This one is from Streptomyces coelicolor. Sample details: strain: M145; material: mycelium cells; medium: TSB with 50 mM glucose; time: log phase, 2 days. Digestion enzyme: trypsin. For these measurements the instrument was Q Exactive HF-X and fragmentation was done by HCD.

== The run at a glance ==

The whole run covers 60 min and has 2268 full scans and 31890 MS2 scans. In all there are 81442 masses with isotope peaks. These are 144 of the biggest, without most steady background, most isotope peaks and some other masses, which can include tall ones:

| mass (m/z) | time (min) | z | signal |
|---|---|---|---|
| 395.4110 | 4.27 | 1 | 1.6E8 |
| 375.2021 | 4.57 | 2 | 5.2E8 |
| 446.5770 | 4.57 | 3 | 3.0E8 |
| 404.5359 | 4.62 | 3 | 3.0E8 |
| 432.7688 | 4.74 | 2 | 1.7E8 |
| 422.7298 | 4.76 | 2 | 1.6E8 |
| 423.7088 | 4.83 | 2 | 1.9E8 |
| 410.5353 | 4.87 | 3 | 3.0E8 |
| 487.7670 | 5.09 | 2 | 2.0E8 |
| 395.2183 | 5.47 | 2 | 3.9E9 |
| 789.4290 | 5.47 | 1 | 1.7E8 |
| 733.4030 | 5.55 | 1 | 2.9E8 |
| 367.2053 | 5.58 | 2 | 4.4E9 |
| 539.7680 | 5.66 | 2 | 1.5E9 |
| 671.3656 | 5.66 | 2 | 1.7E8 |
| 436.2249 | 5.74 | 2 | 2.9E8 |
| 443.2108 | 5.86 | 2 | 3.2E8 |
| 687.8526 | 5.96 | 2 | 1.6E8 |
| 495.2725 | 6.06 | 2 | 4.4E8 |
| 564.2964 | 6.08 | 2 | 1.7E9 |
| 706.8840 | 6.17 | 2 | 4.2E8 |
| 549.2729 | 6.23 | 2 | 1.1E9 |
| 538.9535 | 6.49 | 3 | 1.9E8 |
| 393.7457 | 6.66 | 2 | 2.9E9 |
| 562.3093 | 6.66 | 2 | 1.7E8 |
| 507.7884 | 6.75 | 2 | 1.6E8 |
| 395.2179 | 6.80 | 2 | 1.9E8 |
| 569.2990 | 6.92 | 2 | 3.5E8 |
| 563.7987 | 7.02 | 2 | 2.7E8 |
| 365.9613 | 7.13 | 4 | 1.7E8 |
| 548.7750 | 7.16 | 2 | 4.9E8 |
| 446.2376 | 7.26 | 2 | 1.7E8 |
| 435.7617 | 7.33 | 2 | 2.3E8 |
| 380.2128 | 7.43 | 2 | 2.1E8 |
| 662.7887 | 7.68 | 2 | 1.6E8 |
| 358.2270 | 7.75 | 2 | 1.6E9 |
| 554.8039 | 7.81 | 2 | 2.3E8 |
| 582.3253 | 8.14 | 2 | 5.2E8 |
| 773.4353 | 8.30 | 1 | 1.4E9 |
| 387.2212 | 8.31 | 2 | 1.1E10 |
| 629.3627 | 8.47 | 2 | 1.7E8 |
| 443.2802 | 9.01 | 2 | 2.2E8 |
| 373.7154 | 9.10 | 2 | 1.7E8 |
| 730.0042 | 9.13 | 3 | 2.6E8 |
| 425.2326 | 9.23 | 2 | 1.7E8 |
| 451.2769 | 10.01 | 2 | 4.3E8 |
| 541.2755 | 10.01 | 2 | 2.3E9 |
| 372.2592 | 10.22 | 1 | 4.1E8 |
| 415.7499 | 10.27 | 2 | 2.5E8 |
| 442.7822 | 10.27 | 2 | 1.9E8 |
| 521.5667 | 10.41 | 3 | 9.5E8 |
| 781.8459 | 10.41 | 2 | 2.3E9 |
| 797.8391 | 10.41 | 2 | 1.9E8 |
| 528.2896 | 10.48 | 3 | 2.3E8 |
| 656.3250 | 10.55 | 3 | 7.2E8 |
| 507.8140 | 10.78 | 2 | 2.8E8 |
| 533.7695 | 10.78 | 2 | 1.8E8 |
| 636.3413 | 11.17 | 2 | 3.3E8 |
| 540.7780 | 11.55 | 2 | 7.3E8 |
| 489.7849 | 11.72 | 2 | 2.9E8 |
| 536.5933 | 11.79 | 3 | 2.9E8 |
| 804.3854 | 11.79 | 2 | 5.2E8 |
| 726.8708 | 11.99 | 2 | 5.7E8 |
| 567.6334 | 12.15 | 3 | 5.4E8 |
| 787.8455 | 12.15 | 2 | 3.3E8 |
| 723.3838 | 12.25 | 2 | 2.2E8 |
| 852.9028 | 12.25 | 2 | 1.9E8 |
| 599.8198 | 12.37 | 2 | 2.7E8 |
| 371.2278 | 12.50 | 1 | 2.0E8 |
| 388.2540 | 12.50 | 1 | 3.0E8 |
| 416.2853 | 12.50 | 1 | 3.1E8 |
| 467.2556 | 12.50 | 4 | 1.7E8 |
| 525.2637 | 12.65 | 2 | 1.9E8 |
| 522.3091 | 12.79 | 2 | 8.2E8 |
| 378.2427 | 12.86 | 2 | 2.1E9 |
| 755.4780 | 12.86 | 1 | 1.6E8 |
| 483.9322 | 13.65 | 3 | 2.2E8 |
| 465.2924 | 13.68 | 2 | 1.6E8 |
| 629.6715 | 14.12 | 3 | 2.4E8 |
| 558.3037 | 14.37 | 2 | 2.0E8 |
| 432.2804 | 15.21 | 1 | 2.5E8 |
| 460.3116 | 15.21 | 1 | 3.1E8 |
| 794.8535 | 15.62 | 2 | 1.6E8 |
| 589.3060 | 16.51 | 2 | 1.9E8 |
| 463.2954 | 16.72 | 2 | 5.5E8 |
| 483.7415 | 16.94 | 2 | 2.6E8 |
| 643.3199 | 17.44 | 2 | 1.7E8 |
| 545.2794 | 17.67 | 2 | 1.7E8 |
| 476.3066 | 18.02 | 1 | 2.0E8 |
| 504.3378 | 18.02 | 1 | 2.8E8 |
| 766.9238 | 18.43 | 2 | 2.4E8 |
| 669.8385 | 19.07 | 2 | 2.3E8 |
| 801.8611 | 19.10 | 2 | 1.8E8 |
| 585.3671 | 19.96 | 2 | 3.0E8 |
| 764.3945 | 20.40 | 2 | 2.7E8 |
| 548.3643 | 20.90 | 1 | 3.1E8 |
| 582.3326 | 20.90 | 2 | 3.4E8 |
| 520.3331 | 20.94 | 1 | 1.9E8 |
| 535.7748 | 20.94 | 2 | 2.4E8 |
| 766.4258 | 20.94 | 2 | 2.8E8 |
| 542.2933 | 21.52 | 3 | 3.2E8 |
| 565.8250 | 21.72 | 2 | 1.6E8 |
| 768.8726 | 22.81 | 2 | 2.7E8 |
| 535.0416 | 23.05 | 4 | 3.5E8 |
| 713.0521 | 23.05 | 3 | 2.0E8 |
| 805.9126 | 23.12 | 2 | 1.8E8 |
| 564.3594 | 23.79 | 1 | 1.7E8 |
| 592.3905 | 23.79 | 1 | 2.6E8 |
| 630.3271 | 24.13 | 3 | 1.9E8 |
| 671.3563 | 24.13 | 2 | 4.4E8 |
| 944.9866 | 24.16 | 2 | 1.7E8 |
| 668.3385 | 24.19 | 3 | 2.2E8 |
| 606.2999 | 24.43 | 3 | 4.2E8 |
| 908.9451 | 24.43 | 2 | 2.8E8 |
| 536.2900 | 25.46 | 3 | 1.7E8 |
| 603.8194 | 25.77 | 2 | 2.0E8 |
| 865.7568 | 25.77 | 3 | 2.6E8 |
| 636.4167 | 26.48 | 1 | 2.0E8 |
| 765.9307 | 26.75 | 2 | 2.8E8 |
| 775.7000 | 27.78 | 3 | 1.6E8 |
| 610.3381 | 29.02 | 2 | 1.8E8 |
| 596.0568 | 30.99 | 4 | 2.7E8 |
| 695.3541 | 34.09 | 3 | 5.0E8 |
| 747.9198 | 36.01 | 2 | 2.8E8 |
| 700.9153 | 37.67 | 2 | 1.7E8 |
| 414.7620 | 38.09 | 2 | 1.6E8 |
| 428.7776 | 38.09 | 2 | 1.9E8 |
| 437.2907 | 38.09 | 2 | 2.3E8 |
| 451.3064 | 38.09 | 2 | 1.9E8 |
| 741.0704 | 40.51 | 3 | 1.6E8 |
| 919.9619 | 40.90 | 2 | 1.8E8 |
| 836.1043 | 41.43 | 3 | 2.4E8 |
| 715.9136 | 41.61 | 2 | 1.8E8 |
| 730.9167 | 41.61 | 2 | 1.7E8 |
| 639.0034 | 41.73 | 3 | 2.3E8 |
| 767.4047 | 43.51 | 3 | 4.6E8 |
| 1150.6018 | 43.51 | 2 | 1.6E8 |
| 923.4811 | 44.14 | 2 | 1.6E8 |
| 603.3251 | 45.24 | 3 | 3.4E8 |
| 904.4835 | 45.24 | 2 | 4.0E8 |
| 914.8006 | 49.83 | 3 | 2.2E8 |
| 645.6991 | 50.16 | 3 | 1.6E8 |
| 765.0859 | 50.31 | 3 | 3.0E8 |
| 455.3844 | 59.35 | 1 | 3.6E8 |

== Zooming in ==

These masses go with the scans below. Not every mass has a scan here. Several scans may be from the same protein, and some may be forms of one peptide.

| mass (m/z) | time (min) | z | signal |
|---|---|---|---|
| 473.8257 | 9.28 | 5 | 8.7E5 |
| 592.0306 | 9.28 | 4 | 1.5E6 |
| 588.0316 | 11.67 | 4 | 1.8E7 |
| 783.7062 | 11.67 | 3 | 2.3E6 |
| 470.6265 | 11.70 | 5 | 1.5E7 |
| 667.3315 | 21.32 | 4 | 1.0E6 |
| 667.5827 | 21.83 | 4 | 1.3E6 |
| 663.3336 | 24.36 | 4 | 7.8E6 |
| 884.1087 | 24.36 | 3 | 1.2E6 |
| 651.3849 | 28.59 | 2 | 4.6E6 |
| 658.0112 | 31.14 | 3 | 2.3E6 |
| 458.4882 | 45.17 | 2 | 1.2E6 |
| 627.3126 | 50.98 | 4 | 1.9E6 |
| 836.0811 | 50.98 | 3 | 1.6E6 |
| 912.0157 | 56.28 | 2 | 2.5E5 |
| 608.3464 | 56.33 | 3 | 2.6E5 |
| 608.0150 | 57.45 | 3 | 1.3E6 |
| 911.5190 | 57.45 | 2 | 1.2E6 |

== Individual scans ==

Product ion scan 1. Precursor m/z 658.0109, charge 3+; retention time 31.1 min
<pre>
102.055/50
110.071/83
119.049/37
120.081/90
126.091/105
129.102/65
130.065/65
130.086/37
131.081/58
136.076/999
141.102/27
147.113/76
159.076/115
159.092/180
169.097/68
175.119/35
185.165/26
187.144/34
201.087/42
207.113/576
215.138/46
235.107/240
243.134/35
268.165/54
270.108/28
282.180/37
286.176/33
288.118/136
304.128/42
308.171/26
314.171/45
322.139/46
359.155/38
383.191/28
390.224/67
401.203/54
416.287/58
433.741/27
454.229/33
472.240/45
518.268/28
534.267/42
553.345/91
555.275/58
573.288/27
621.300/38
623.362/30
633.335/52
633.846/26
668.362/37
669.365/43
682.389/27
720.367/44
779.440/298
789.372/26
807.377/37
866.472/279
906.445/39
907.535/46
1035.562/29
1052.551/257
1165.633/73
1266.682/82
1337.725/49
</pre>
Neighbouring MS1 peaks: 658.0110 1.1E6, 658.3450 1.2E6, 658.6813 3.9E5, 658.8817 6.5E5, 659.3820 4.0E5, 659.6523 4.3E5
Explained peaks:
136.076  Y immonium
207.113  a2
779.440  y6
866.472  y7
1052.551  y8
235.107  b2
159.092  W immonium
288.118  internal SAE
159.076  internal AS
126.091  K(ac)-NH3 immonium
553.345  y4
110.071  H immonium
1266.682  y10
147.113  y1
1165.633  y9
390.224  y6 2+
129.102  y1-H2O
131.081  internal AS-CO
416.287  y3
401.203  internal SAEL
268.165  internal LAT-H2O
633.335  internal PEHK(+42.01)V
102.055  E immonium
1337.725  y11
215.138  internal TL
322.139  b3
314.171  internal AEL
669.365  y11 2+
534.267  internal PEHK(+42.01)
304.128  b3-H2O
201.087  internal AE
359.155  internal ASAE
130.086  y1-NH3
243.134  internal EL
187.144  internal TL-CO
286.176  internal LAT
270.108  internal SAE-H2O
518.268  y8-NH3 2+
433.741  y7 2+
682.389  y5
633.846  y10 2+
789.372  b8-H2O
308.171  internal HK(+42.01)
Possible peptides: {"YASAELATLWSPEHK(+42.01)VK": "99%"}
From: Adenylosuccinate lyase (purB, Q8CK34)

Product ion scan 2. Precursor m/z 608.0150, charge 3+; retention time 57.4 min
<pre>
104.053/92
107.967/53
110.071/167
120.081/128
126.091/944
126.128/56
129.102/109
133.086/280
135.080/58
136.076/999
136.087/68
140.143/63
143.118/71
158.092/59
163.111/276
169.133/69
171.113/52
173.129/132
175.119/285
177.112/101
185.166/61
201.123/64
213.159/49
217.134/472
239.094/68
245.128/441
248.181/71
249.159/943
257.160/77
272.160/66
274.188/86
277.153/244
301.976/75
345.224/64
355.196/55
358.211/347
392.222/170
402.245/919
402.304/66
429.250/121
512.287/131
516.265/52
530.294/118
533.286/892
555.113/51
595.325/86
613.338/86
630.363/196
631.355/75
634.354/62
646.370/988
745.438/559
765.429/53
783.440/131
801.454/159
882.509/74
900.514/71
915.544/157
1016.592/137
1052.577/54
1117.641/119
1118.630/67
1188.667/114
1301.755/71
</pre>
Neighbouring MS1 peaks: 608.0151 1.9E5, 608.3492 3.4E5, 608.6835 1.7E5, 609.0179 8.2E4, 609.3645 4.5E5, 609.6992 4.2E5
Explained peaks:
136.076  Y immonium
646.370  y6
126.091  K(ac)-NH3 immonium
249.159  a2
402.245  y4
533.286  y5
745.438  y7
217.134  internal PF-CO
245.128  internal PF
358.211  internal LPF
175.119  y1
277.153  b2
915.544  y8
1016.592  y9
120.081  F immonium
429.250  internal PFLA
1117.641  y10
530.294  b9-H2O 2+
1188.667  y11
104.053  M immonium
274.188  y2
257.160  y2-NH3
1301.755  y12
143.118  K(ac) immonium
272.160  internal TK(+42.01)
345.224  y3
634.354  b5
185.166  internal VL-CO
158.092  y1-NH3
171.113  internal AV
213.159  internal VL
Possible peptides: {"YLPFLATTK(+42.01)VLMGAVR": "99%"}
From: Adenylosuccinate lyase (purB, Q8CK34)

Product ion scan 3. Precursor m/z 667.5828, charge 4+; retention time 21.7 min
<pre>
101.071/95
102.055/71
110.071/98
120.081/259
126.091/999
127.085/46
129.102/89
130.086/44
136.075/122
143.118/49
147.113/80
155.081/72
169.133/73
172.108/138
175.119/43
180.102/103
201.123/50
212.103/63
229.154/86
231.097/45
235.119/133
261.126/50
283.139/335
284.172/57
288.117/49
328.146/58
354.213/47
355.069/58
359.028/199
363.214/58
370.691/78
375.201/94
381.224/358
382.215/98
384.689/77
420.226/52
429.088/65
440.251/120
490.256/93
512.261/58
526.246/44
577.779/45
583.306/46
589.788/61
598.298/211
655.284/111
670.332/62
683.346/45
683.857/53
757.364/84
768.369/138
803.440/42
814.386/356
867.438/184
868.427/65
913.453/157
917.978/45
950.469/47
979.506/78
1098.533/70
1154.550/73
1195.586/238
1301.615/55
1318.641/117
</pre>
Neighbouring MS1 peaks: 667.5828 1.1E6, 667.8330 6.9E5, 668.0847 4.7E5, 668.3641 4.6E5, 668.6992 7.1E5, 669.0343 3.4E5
Explained peaks:
126.091  K(ac)-NH3 immonium
381.224  y3
814.386  y8
283.139  internal PGQ
120.081  F immonium
1195.586  y12
598.298  y12 2+
867.438  b8
913.453  y9
768.369  b7
235.119  internal PH
655.284  b6
110.071  H immonium
101.071  Q immonium
375.201  internal GFK(+42.01)
129.102  y1-H2O
757.364  y7
147.113  y1
384.689  b7 2+
1154.550  b11
155.081  internal PG
102.055  E immonium
1098.533  y11
868.427  b16-H2O 2+
670.332  y6
589.788  y12-NH3 2+
363.214  y3-H2O
328.146  b6 2+
512.261  y4
284.172  y2
1301.615  b12
201.123  internal VT
261.126  b2
288.117  internal TEG
143.118  K(ac) immonium
950.469  b9-H2O
583.306  y5
127.085  internal PG-CO
683.346  y13 2+
231.097  internal TE
577.779  b11 2+
526.246  b5
130.086  y1-NH3
803.440  b8-CH4SO
Possible peptides: {"LM(+15.99)AGHELVTEGFK(+42.01)PGQVGSSAMPHK isolated at M+1": "99%"}
From: Adenylosuccinate lyase (purB, Q8CK34)

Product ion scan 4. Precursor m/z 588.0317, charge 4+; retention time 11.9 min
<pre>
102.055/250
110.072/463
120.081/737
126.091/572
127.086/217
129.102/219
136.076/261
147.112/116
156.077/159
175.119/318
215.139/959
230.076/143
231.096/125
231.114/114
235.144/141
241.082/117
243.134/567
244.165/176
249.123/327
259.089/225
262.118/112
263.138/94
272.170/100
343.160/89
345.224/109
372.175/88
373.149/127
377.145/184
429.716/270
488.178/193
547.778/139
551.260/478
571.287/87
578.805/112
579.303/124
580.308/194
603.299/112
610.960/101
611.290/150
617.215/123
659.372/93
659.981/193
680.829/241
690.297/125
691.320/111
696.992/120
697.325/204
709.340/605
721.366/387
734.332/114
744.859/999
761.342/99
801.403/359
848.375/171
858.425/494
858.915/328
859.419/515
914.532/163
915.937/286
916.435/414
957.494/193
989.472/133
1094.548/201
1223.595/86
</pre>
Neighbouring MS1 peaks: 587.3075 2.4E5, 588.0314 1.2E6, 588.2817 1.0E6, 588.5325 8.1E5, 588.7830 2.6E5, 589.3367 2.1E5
Explained peaks:
744.859  y13 2+
215.139  a2
120.081  F immonium
709.340  y12 2+
126.091  K(ac)-NH3 immonium
243.134  b2
859.419  y15 2+ isotope
858.425  y7
551.260  y5
110.072  H immonium
916.435  y16 2+ isotope
721.366  y6
801.403  y14 2+
858.915  y15 2+
175.119  y1
915.937  y16 2+
429.716  y7 2+
102.055  E immonium
680.829  y11 2+
1094.548  y9
659.981  y17 3+
957.494  y8
377.145  internal FND
611.290  y16 3+ isotope
230.076  internal ND
547.778  y9 2+
262.118  internal FN
603.299  y10-H2O 2+
610.960  y16 3+
343.160  internal NDL
372.175  b3
1223.595  y10
Possible peptides: {"IEEFNDLAGHEHVHK(+42.01)GMTSR": "99%"}
From: Adenylosuccinate lyase (purB, Q8CK34)

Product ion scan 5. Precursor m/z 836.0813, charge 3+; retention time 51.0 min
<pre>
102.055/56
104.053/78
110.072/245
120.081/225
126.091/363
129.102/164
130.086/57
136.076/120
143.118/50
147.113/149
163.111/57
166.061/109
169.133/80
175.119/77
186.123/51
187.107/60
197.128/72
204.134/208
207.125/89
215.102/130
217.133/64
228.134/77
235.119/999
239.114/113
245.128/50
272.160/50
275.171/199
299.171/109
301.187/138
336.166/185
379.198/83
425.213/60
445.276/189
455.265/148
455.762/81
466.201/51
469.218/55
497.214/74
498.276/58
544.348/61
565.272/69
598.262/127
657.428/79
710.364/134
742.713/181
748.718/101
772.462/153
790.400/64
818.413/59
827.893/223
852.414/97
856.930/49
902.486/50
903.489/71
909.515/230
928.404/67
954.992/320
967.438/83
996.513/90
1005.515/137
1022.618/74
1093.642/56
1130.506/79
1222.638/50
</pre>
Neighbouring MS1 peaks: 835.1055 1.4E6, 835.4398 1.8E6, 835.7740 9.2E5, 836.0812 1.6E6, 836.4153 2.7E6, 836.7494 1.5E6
Explained peaks:
126.091  K(ac)-NH3 immonium
954.992  y17 2+
110.072  H immonium
909.515  y8
120.081  F immonium
204.134  y2
275.171  y3
445.276  y4
336.166  internal PHT
129.102  y1-H2O
772.462  y7
147.113  y1
455.265  y8 2+
1005.515  y18 2+
598.262  b5
299.171  internal K(+42.01)AG
748.718  y20 3+
996.513  y18-H2O 2+
657.428  y6
104.053  M immonium
497.214  b4
544.348  y5
187.107  y2-NH3
130.086  y1-NH3
1093.642  y10
102.055  E immonium
469.218  a4
186.123  y2-H2O
143.118  K(ac) immonium
856.930  y15 2+
Possible peptides: {"FDPHTPVEETMEALHDLVK(+42.01)AGK": "99%"}
From: Oxidoreductase (SCO0769, Q8CK46)

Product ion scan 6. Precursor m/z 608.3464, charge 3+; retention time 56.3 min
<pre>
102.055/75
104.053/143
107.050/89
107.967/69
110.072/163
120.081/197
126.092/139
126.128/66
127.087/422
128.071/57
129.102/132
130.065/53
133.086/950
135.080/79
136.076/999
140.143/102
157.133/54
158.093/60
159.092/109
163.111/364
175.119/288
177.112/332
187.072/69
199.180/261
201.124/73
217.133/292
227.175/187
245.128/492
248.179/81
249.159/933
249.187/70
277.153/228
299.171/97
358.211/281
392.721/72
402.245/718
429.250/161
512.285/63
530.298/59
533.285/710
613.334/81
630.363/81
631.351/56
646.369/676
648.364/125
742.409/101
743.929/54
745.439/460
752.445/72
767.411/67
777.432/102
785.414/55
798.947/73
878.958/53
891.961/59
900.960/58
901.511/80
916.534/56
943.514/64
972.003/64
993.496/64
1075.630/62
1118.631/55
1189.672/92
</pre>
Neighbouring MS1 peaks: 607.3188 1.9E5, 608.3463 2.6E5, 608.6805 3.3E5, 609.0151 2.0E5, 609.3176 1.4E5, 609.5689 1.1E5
Compared with scan 2, the neutral mass is about 0.99 Da heavier. Recurring here: that scan's b2, y1, y4, y5, y6 and y7. Moved by the same mass: scan 2's y8 to 916.534, y10 to 1118.631, y11 to 1189.672.
Explained peaks:
136.076  Y immonium
249.159  a2
402.245  y4
533.285  y5
646.369  y6
245.128  internal PF
745.439  y7
217.133  internal PF-CO
175.119  y1
358.211  internal LPF
277.153  b2
120.081  F immonium
429.250  internal PFLA
104.053  M immonium
1189.672  y11
158.093  y1-NH3
530.298  internal PFLAT
916.534  y8
1118.631  y10
Possible peptides: {"YLPFLATTK(+43.01)VLMGAVR": "90%"}
From: Adenylosuccinate lyase (purB, Q8CK34)

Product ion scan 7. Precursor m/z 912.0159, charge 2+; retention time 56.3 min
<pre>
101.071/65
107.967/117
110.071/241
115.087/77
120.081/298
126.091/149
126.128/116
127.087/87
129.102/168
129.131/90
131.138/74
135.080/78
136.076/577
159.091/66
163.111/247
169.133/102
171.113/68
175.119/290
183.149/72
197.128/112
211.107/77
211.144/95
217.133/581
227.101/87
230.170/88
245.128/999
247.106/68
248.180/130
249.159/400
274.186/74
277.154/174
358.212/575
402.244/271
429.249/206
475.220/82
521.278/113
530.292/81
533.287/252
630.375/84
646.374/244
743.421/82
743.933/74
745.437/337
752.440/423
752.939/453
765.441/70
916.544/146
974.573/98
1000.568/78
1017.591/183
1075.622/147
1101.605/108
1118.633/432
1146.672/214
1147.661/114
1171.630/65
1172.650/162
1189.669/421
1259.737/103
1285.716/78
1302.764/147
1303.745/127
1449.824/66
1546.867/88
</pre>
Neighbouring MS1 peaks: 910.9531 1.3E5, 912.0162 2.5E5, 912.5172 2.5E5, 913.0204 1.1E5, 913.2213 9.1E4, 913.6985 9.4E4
The same neutral mass as scan 6, at another charge and at about the same time. Recurring here: that scan's y1, y4, y5, y6, y7, y8, y10 and y11.
Explained peaks:
245.128  internal PF
217.133  internal PF-CO
136.076  Y immonium
358.212  internal LPF
1118.633  y10
1189.669  y11
249.159  a2
745.437  y7
120.081  F immonium
175.119  y1
402.244  y4
533.287  y5
646.374  y6
429.249  internal PFLA
1017.591  y9
277.154  b2
1172.650  y11-NH3
1302.764  y12
916.544  y8
521.278  b4
1101.605  y10-NH3
211.144  internal LP
1546.867  y14
1285.716  y12-NH3
1000.568  y9-NH3
274.186  y2
183.149  internal LP-CO
765.441  y14-NH3 2+
171.113  internal AV
1449.824  y13
Possible peptides: {"YLPFLATTK(+43.01)VLMGAVR": "90%"}
From: Adenylosuccinate lyase (purB, Q8CK34)

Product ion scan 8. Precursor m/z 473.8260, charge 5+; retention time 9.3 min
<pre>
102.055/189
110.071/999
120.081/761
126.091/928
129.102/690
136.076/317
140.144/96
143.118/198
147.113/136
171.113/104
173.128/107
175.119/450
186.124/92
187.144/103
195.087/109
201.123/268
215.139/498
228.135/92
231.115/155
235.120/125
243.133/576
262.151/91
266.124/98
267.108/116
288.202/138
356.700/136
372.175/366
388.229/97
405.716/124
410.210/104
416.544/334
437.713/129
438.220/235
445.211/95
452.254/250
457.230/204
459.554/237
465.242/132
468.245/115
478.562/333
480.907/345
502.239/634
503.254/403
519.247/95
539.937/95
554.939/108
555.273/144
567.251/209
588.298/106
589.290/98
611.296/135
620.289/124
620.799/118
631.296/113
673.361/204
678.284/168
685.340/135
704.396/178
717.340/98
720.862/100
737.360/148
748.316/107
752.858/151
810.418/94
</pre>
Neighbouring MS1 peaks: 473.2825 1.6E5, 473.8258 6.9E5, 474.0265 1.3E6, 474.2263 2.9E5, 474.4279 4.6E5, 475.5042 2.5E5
Relative to scan 4, this peptide measures about 16.00 Da heavier. The peaks in common include scan 4's b2, b3 and y1. Moved by the same mass, divided by the ion's charge: that scan's y5 to 567.251, y6 to 737.360, y7 2+ to 437.713, y12 2+ to 717.340, y13 2+ to 752.858.
Explained peaks:
110.071  H immonium
126.091  K(ac)-NH3 immonium
120.081  F immonium
502.239  y13 3+
243.133  b2
215.139  a2
175.119  y1
503.254  y5-CH4SO
372.175  b3
478.562  y12 3+
459.554  y11 3+
567.251  y5
673.361  y6-CH4SO
143.118  K(ac) immonium
102.055  E immonium
752.858  y13 2+
737.360  y6
685.340  y12-CH4SO 2+
611.296  y10-H2O 2+
437.713  y7 2+
405.716  y7-CH4SO 2+
620.289  y10 2+
267.108  internal HE
195.087  internal GH
748.316  b6
588.298  y10-CH4SO 2+
720.862  y13-CH4SO 2+
266.124  internal AGH
717.340  y12 2+
519.247  b4
539.937  y14 3+
810.418  y7-CH4SO
228.135  internal K(+42.01)G
262.151  y2
Possible peptides: {"IEEFNDLAGHEHVHK(+42.01)GM(+15.99)TSR": "99%"}
From: Adenylosuccinate lyase (purB, Q8CK34)

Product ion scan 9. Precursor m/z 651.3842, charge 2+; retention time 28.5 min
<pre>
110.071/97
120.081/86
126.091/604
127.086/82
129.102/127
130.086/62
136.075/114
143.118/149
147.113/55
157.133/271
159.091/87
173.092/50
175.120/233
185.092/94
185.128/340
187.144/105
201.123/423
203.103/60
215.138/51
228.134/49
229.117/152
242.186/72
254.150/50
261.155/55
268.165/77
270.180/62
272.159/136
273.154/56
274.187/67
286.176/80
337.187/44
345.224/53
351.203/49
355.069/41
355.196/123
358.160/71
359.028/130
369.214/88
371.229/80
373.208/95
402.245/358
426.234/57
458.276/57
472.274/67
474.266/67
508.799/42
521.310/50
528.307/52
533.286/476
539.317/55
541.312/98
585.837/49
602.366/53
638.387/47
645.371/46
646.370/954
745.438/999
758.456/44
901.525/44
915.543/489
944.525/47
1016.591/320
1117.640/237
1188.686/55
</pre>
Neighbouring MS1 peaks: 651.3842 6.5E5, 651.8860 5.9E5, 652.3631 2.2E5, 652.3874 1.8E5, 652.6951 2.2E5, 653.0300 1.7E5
Relative to scan 2, the neutral mass is about 520.27 Da lighter. Recurring here: scan 2's y4, y5, y6, y7, y8, y9, y10 and y11.
Explained peaks:
745.438  y7
646.370  y6
126.091  K(ac)-NH3 immonium
915.543  y8
533.286  y5
402.245  y4
185.128  b2
1016.591  y9
157.133  a2
1117.640  y10
175.120  y1
143.118  K(ac) immonium
272.159  internal TK(+42.01)
355.196  internal TTK(+42.01)-H2O
373.208  internal TTK(+42.01)
185.092  internal TT-H2O
369.214  b4-H2O
286.176  b3
371.229  internal TK(+42.01)V
268.165  b3-H2O
242.186  internal K(+42.01)V-CO
472.274  internal TTK(+42.01)V
274.187  y2
270.180  internal K(+42.01)V
203.103  internal TT
458.276  y8 2+
1188.686  y11
539.317  b5-H2O
345.224  y3
254.150  internal TK(+42.01)-H2O
173.092  internal AT
585.837  y11-H2O 2+
228.134  internal GAV
638.387  b6-H2O
508.799  y9 2+
Possible peptides: {"LATTK(+42.01)VLMGAVR": "99%"}
From: Adenylosuccinate lyase (purB, Q8CK34)

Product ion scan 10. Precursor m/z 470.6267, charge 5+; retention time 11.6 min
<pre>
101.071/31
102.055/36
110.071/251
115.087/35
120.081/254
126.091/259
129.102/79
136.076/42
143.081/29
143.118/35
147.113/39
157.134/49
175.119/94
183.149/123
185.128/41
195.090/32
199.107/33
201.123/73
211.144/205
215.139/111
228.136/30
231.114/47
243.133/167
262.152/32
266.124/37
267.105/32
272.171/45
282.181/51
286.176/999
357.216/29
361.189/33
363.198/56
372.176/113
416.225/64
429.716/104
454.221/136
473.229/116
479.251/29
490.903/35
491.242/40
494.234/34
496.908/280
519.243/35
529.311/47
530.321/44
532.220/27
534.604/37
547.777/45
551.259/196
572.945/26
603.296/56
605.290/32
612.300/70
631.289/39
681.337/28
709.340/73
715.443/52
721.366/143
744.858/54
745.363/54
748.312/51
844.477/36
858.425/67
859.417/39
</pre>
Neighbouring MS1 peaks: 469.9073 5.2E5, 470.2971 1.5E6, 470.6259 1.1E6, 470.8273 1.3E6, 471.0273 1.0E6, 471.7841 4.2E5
Same neutral mass as scan 4, in a different charge state and at about the same time. Recurring here: scan 4's y1, y5, y6, y7, y7 2+, y9 2+, y12 2+ and y13 2+.
Explained peaks:
496.908  y13 3+
126.091  K(ac)-NH3 immonium
120.081  F immonium
110.071  H immonium
551.259  y5
243.133  b2
721.366  y6
454.221  y11 3+
473.229  y12 3+
372.176  b3
215.139  a2
429.716  y7 2+
175.119  y1
709.340  y12 2+
612.300  y10 2+
858.425  y7
603.296  y10-H2O 2+
363.198  y3
745.363  y13 2+ isotope
744.858  y13 2+
748.312  b6
157.134  internal LA-CO
547.777  y9 2+
185.128  internal LA
266.124  internal AGH
534.604  y14 3+
102.055  E immonium
143.118  K(ac) immonium
519.243  b4
494.234  y4
361.189  y6 2+
262.152  y2
228.136  internal K(+42.01)G
479.251  y8 2+
572.945  y15 3+
Possible peptides: {"IEEFNDLAGHEHVHK(+42.01)GMTSR": "99%"}
From: Adenylosuccinate lyase (purB, Q8CK34)

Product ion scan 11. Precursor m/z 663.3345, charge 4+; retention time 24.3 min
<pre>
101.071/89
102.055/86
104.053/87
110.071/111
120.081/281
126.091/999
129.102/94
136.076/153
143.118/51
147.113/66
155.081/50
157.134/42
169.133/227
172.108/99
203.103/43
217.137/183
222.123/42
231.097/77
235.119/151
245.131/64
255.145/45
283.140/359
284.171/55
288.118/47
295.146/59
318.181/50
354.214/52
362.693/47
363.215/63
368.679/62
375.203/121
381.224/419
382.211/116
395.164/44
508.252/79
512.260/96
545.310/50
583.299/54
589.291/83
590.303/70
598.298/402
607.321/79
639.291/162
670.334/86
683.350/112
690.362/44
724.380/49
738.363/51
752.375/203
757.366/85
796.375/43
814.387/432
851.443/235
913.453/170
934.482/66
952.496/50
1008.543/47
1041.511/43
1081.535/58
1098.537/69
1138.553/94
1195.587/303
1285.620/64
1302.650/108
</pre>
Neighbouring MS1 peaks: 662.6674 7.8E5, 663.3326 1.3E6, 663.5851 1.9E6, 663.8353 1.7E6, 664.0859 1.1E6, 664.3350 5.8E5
Explained peaks:
126.091  K(ac)-NH3 immonium
814.387  y8
381.224  y3
598.298  y12 2+
283.140  internal PGQ
1195.587  y12
120.081  F immonium
851.443  b8
752.375  b7
217.137  a2
913.453  y9
639.291  b6
235.119  internal PH
375.203  internal GFK(+42.01)
382.211  internal PGQV
683.350  y13 2+
110.071  H immonium
512.260  y4
129.102  y1-H2O
1138.553  b11
101.071  Q immonium
104.053  M immonium
102.055  E immonium
670.334  y6
757.366  y7
589.291  y12-H2O 2+
231.097  internal TE
1098.537  y11
934.482  b9-H2O
147.113  y1
1285.620  b12
245.131  b2
363.215  y3-H2O
1081.535  b10
284.171  y2
583.299  y5
143.118  K(ac) immonium
155.081  internal PG
952.496  b9
318.181  internal FK(+42.01)
724.380  a7
288.118  internal TEG
395.164  internal AGHE
203.103  internal TE-CO
796.375  y8-H2O
1041.511  y10
Possible peptides: {"LMAGHELVTEGFK(+42.01)PGQVGSSAMPHK": "99%"}
From: Adenylosuccinate lyase (purB, Q8CK34)

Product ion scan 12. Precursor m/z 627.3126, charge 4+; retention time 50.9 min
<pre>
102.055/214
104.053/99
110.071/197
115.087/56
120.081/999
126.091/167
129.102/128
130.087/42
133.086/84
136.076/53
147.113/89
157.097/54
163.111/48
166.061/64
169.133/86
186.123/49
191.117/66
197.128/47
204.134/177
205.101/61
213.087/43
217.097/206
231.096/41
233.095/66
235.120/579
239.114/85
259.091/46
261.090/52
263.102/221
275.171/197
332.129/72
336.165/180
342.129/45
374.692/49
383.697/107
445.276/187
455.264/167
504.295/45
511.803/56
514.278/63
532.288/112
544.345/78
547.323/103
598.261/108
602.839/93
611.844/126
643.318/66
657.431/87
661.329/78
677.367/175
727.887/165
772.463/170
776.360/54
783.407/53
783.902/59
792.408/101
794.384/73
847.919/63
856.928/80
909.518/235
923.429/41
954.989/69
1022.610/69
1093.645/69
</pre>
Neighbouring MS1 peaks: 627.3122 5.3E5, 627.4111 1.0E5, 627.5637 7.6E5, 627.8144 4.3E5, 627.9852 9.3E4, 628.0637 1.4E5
The same neutral mass as scan 5, at another charge and at about the same time. The peaks in common include that scan's y5, y6, y7, y8, y8 2+, y10, y15 2+ and y17 2+.
Explained peaks:
120.081  F immonium
235.120  internal PH
909.518  y8
263.102  b2
102.055  E immonium
275.171  y3
110.071  H immonium
445.276  y4
336.165  internal PHT
204.134  y2
677.367  y12 2+
772.463  y7
455.264  y8 2+
126.091  K(ac)-NH3 immonium
727.887  y13 2+
129.102  y1-H2O
611.844  y11 2+
532.288  internal PHTPV
598.261  b5
547.323  y10 2+
792.408  y14 2+
104.053  M immonium
602.839  y11-H2O 2+
147.113  y1
657.431  y6
169.133  internal PV-CO
239.114  internal HT
856.928  y15 2+
544.345  y5
661.329  internal PHTPVE
794.384  b7
332.129  internal MEA
954.989  y17 2+
1093.645  y10
1022.610  y9
233.095  internal TM
847.919  y15-H2O 2+
205.101  internal TM-CO
783.902  y14-NH3 2+
511.803  y9 2+
783.407  y14-H2O 2+
261.090  internal ME
186.123  y2-H2O
197.128  internal PV
259.091  internal EE
213.087  internal DP
130.087  y1-NH3
923.429  b8
231.096  internal ET
Possible peptides: {"FDPHTPVEETMEALHDLVK(+42.01)AGK": "99%"}
From: Oxidoreductase (SCO0769, Q8CK46)

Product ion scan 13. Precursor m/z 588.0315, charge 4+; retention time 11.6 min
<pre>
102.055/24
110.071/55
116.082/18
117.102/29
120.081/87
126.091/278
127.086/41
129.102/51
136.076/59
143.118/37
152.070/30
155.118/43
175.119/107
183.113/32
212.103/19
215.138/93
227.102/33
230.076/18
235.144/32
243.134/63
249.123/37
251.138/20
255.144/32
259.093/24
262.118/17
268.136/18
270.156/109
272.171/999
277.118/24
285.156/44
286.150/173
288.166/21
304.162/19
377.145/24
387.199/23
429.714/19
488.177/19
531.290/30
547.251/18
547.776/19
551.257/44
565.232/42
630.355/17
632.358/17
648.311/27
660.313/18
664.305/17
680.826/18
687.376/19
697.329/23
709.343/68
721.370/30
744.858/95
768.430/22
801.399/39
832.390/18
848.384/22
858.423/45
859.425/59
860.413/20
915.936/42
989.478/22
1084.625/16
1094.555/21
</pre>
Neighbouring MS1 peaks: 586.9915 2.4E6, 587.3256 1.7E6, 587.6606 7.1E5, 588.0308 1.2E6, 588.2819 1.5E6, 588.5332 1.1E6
Same neutral mass as scan 10, in a different charge state and at about the same time. Shared peaks include that scan's y1, y5, y6, y7, y7 2+, y9 2+, y12 2+ and y13 2+.
Explained peaks:
126.091  K(ac)-NH3 immonium
175.119  y1
744.858  y13 2+
215.138  a2
120.081  F immonium
709.343  y12 2+
243.134  b2
110.071  H immonium
858.423  y7
551.257  y5
915.936  y16 2+
801.399  y14 2+
143.118  K(ac) immonium
721.370  y6
377.145  internal FND
102.055  E immonium
989.478  y17 2+
1094.555  y9
429.714  y7 2+
547.776  y9 2+
680.826  y11 2+
Possible peptides: {"IEEFNDLAGHEHVHK(+42.01)GMTSR": "99%"}
From: Adenylosuccinate lyase (purB, Q8CK34)

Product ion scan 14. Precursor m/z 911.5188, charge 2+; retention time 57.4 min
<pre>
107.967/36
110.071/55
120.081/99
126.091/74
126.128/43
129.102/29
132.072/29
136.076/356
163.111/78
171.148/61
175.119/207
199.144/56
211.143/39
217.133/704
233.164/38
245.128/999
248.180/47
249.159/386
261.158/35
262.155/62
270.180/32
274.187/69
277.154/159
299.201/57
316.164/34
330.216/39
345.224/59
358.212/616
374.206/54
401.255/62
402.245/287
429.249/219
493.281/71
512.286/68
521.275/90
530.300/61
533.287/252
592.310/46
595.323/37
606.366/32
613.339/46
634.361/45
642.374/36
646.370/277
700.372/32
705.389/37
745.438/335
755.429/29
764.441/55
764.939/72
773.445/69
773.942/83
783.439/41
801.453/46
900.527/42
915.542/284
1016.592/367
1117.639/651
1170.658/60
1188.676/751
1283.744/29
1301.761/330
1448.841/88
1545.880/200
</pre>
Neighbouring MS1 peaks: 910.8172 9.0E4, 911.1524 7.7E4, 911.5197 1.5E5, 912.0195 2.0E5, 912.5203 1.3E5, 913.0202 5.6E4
The same neutral mass as scan 2, in a different charge state and at about the same time. Recurring here: scan 2's y5, y6, y7, y8, y9, y10, y11 and y12.
Explained peaks:
245.128  internal PF
1188.676  y11
217.133  internal PF-CO
1117.639  y10
358.212  internal LPF
249.159  a2
1016.592  y9
136.076  Y immonium
745.438  y7
1301.761  y12
402.245  y4
915.542  y8
646.370  y6
533.287  y5
429.249  internal PFLA
175.119  y1
1545.880  y14
277.154  b2
120.081  F immonium
521.275  b4
773.942  y14 2+ isotope
126.091  K(ac)-NH3 immonium
764.939  y14-H2O 2+ isotope
493.281  a4
274.187  y2
773.445  y14 2+
530.300  b9-H2O 2+
1170.658  y11-H2O
345.224  y3
764.441  y14-H2O 2+
374.206  b3
634.361  b5
211.143  internal LP
233.164  internal FL-CO
705.389  b6
642.374  y12-H2O 2+
261.158  internal FL
270.180  internal K(+42.01)V
606.366  a5
1283.744  y12-H2O
Possible peptides: {"YLPFLATTK(+42.01)VLMGAVR": "99%"}
From: Adenylosuccinate lyase (purB, Q8CK34)

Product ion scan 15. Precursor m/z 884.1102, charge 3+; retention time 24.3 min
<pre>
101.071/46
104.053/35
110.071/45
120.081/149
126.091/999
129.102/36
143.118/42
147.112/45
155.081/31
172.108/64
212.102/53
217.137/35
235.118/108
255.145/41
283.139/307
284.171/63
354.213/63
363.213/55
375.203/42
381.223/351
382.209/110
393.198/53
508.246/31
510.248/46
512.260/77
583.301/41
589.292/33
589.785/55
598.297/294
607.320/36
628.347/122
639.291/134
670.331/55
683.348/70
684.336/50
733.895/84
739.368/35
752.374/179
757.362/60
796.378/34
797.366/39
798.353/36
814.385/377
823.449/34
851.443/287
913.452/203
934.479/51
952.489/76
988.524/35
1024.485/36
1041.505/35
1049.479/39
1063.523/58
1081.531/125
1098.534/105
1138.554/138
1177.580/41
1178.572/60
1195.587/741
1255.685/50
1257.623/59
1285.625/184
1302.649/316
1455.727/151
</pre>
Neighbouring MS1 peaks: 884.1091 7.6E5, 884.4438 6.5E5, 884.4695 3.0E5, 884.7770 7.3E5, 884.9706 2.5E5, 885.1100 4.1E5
Same neutral mass as scan 11, at another charge and at about the same time. Recurring here: scan 11's y7, y8, y9, y10, y11, y12, y12 2+ and y13 2+.
Explained peaks:
126.091  K(ac)-NH3 immonium
1195.587  y12
814.385  y8
381.223  y3
283.139  internal PGQ
598.297  y12 2+
851.443  b8
913.452  y9
1285.625  b12
752.374  b7
1455.727  b13
120.081  F immonium
1138.554  b11
639.291  b6
1081.531  b10
382.209  internal PGQV
235.118  internal PH
1098.534  y11
512.260  y4
952.489  b9
683.348  y13 2+
284.171  y2
757.362  y7
1257.623  a12
1063.523  b10-H2O
670.331  y6
589.785  y12-NH3 2+
363.213  y3-H2O
934.479  b9-H2O
101.071  Q immonium
510.248  b5
147.112  y1
110.071  H immonium
143.118  K(ac) immonium
375.203  internal GFK(+42.01)
1177.580  y12-H2O
583.301  y5
797.366  y8-NH3
129.102  y1-H2O
1024.485  y10-NH3
217.137  a2
1041.505  y10
104.053  M immonium
823.449  a8
796.378  y8-H2O
589.292  y12-H2O 2+
155.081  internal PG
Possible peptides: {"LMAGHELVTEGFK(+42.01)PGQVGSSAMPHK": "99%"}
From: Adenylosuccinate lyase (purB, Q8CK34)

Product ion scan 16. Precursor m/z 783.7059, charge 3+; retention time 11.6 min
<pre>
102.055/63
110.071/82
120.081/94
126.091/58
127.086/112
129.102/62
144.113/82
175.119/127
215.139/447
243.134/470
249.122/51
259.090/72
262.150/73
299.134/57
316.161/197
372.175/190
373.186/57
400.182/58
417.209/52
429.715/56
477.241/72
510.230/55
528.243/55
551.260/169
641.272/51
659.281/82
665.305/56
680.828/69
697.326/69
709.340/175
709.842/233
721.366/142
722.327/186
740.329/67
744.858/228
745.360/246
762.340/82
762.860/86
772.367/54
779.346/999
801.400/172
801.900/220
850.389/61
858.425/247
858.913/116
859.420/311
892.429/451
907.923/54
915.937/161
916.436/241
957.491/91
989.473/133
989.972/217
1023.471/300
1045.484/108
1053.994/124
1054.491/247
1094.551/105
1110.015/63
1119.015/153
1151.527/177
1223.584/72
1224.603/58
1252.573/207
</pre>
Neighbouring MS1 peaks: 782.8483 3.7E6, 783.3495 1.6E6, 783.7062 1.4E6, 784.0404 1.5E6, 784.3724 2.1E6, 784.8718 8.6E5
The same neutral mass as scan 13, in a different charge state and at about the same time. The peaks in common include that scan's y7, y7 2+, y9, y11 2+, y12 2+, y13 2+, y14 2+ and y16 2+.
Explained peaks:
243.134  b2
215.139  a2
1054.491  y18 2+ isotope
858.425  y7
745.360  y13 2+ isotope
916.436  y16 2+ isotope
709.842  y12 2+ isotope
744.858  y13 2+
801.900  y14 2+ isotope
372.175  b3
709.340  y12 2+
801.400  y14 2+
551.260  y5
915.937  y16 2+
721.366  y6
175.119  y1
1053.994  y18 2+
858.913  y15 2+
1045.484  y18-NH3 2+
1094.551  y9
120.081  F immonium
957.491  y8
110.071  H immonium
262.150  y2
1223.584  y10
680.828  y11 2+
102.055  E immonium
126.091  K(ac)-NH3 immonium
429.715  y7 2+
Possible peptides: {"IEEFNDLAGHEHVHK(+42.01)GMTSR": "99%"}
From: Adenylosuccinate lyase (purB, Q8CK34)

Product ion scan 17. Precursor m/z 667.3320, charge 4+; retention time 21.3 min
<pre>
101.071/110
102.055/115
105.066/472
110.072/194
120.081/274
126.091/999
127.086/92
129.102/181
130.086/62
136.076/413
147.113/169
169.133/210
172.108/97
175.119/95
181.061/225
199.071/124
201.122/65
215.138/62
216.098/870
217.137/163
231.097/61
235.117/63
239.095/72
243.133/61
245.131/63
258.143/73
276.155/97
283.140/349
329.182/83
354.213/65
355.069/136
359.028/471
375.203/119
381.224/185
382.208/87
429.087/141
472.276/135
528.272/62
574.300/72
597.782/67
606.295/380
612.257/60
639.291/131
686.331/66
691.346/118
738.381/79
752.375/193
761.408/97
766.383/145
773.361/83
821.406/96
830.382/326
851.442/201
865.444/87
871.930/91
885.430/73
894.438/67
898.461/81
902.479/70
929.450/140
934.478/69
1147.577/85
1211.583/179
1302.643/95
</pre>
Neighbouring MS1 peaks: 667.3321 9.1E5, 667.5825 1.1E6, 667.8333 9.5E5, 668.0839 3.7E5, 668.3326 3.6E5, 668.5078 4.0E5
Compared with scan 11, the neutral mass is about 15.99 Da heavier. The peaks in common include that scan's b2, b6, b7, b8, y1 and y3. Shifted by that mass: that scan's y6 to 686.331, y7 to 773.361, y8 to 830.382, y9 to 929.450, y12 to 1211.583.
Explained peaks:
126.091  K(ac)-NH3 immonium
606.295  y12 2+
283.140  internal PGQ
830.382  y8
120.081  F immonium
851.442  b8
110.072  H immonium
752.375  b7
381.224  y3
129.102  y1-H2O
1211.583  y12
147.113  y1
217.137  a2
766.383  y8-CH4SO
929.450  y9
639.291  b6
375.203  internal GFK(+42.01)
691.346  y13 2+
102.055  E immonium
101.071  Q immonium
382.208  internal PGQV
1147.577  y12-CH4SO
773.361  y7
574.300  y12-CH4SO 2+
934.478  b9-H2O
597.782  y12-NH3 2+
686.331  y6
245.131  b2
130.086  y1-NH3
Possible peptides: {"LMAGHELVTEGFK(+42.01)PGQVGSSAM(+15.99)PHK": "99%"}
From: Adenylosuccinate lyase (purB, Q8CK34)

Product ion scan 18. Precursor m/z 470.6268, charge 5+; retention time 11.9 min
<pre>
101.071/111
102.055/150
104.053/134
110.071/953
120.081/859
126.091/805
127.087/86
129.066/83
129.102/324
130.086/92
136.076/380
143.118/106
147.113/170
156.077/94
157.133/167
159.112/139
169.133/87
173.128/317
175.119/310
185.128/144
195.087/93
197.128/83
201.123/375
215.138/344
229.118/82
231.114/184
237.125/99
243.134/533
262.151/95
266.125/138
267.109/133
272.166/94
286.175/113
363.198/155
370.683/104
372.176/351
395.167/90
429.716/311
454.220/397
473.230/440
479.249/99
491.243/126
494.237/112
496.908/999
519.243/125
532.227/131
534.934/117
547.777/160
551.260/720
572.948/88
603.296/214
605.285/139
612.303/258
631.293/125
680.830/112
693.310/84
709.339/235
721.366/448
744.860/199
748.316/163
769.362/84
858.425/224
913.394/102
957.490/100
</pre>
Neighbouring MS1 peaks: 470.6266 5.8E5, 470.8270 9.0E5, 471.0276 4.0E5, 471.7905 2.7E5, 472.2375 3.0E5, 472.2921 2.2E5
Same neutral mass as scan 4, in a different charge state and at about the same time. Recurring here: that scan's y6, y7, y7 2+, y8, y9 2+, y11 2+, y12 2+ and y13 2+.
Explained peaks:
496.908  y13 3+
110.071  H immonium
120.081  F immonium
126.091  K(ac)-NH3 immonium
551.260  y5
243.134  b2
721.366  y6
473.230  y12 3+
454.220  y11 3+
201.123  internal DL-CO
372.176  b3
215.138  a2
429.716  y7 2+
175.119  y1
612.303  y10 2+
709.339  y12 2+
858.425  y7
603.296  y10-H2O 2+
744.860  y13 2+
157.133  internal LA-CO
748.316  b6
547.777  y9 2+
363.198  y3
102.055  E immonium
185.128  internal LA
266.125  internal AGH
104.053  M immonium
267.109  internal HE
519.243  b4
680.830  y11 2+
494.237  y4
101.071  internal AG-CO
143.118  K(ac) immonium
957.490  y8
479.249  y8 2+
262.151  y2
195.087  internal GH
395.167  internal AGHE
572.948  y15 3+
129.066  internal AG
229.118  internal DL
Possible peptides: {"IEEFNDLAGHEHVHK(+42.01)GMTSR": "99%"}
From: Adenylosuccinate lyase (purB, Q8CK34)

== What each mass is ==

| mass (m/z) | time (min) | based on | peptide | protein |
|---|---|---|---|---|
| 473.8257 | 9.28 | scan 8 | IEEFNDLAGHEHVHK(+42.01)GM(+15.99)TSR | purB |
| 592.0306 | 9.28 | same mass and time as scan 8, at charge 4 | IEEFNDLAGHEHVHK(+42.01)GM(+15.99)TSR | purB |
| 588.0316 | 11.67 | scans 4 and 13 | IEEFNDLAGHEHVHK(+42.01)GMTSR | purB |
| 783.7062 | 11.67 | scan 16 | IEEFNDLAGHEHVHK(+42.01)GMTSR | purB |
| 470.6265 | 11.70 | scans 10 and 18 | IEEFNDLAGHEHVHK(+42.01)GMTSR | purB |
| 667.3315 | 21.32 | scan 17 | LMAGHELVTEGFK(+42.01)PGQVGSSAM(+15.99)PHK | purB |
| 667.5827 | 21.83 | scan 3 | LM(+15.99)AGHELVTEGFK(+42.01)PGQVGSSAMPHK isolated at M+1 | purB |
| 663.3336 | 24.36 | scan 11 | LMAGHELVTEGFK(+42.01)PGQVGSSAMPHK | purB |
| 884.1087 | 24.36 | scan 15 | LMAGHELVTEGFK(+42.01)PGQVGSSAMPHK | purB |
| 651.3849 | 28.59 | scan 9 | LATTK(+42.01)VLMGAVR | purB |
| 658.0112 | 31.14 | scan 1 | YASAELATLWSPEHK(+42.01)VK | purB |
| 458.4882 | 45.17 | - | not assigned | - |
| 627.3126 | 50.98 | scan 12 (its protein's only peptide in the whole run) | FDPHTPVEETMEALHDLVK(+42.01)AGK | Oxidoreductase (Q8CK46) (rests on one peptide) |
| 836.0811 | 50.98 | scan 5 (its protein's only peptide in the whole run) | FDPHTPVEETMEALHDLVK(+42.01)AGK | Oxidoreductase (Q8CK46) (rests on one peptide) |
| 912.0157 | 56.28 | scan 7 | YLPFLATTK(+43.01)VLMGAVR | purB |
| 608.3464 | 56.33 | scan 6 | YLPFLATTK(+43.01)VLMGAVR | purB |
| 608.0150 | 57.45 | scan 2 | YLPFLATTK(+42.01)VLMGAVR | purB |
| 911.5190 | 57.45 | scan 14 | YLPFLATTK(+42.01)VLMGAVR | purB |

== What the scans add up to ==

- Scans 1, 2, 3, 4, 6, 7, 8, 9, 10, 11, 13, 14, 15, 16, 17 and 18: 5 peptides of Adenylosuccinate lyase (purB, Q8CK34). These scans cover residues 18-34, 89-108, 266-290 and 371-386 of its 480 residues.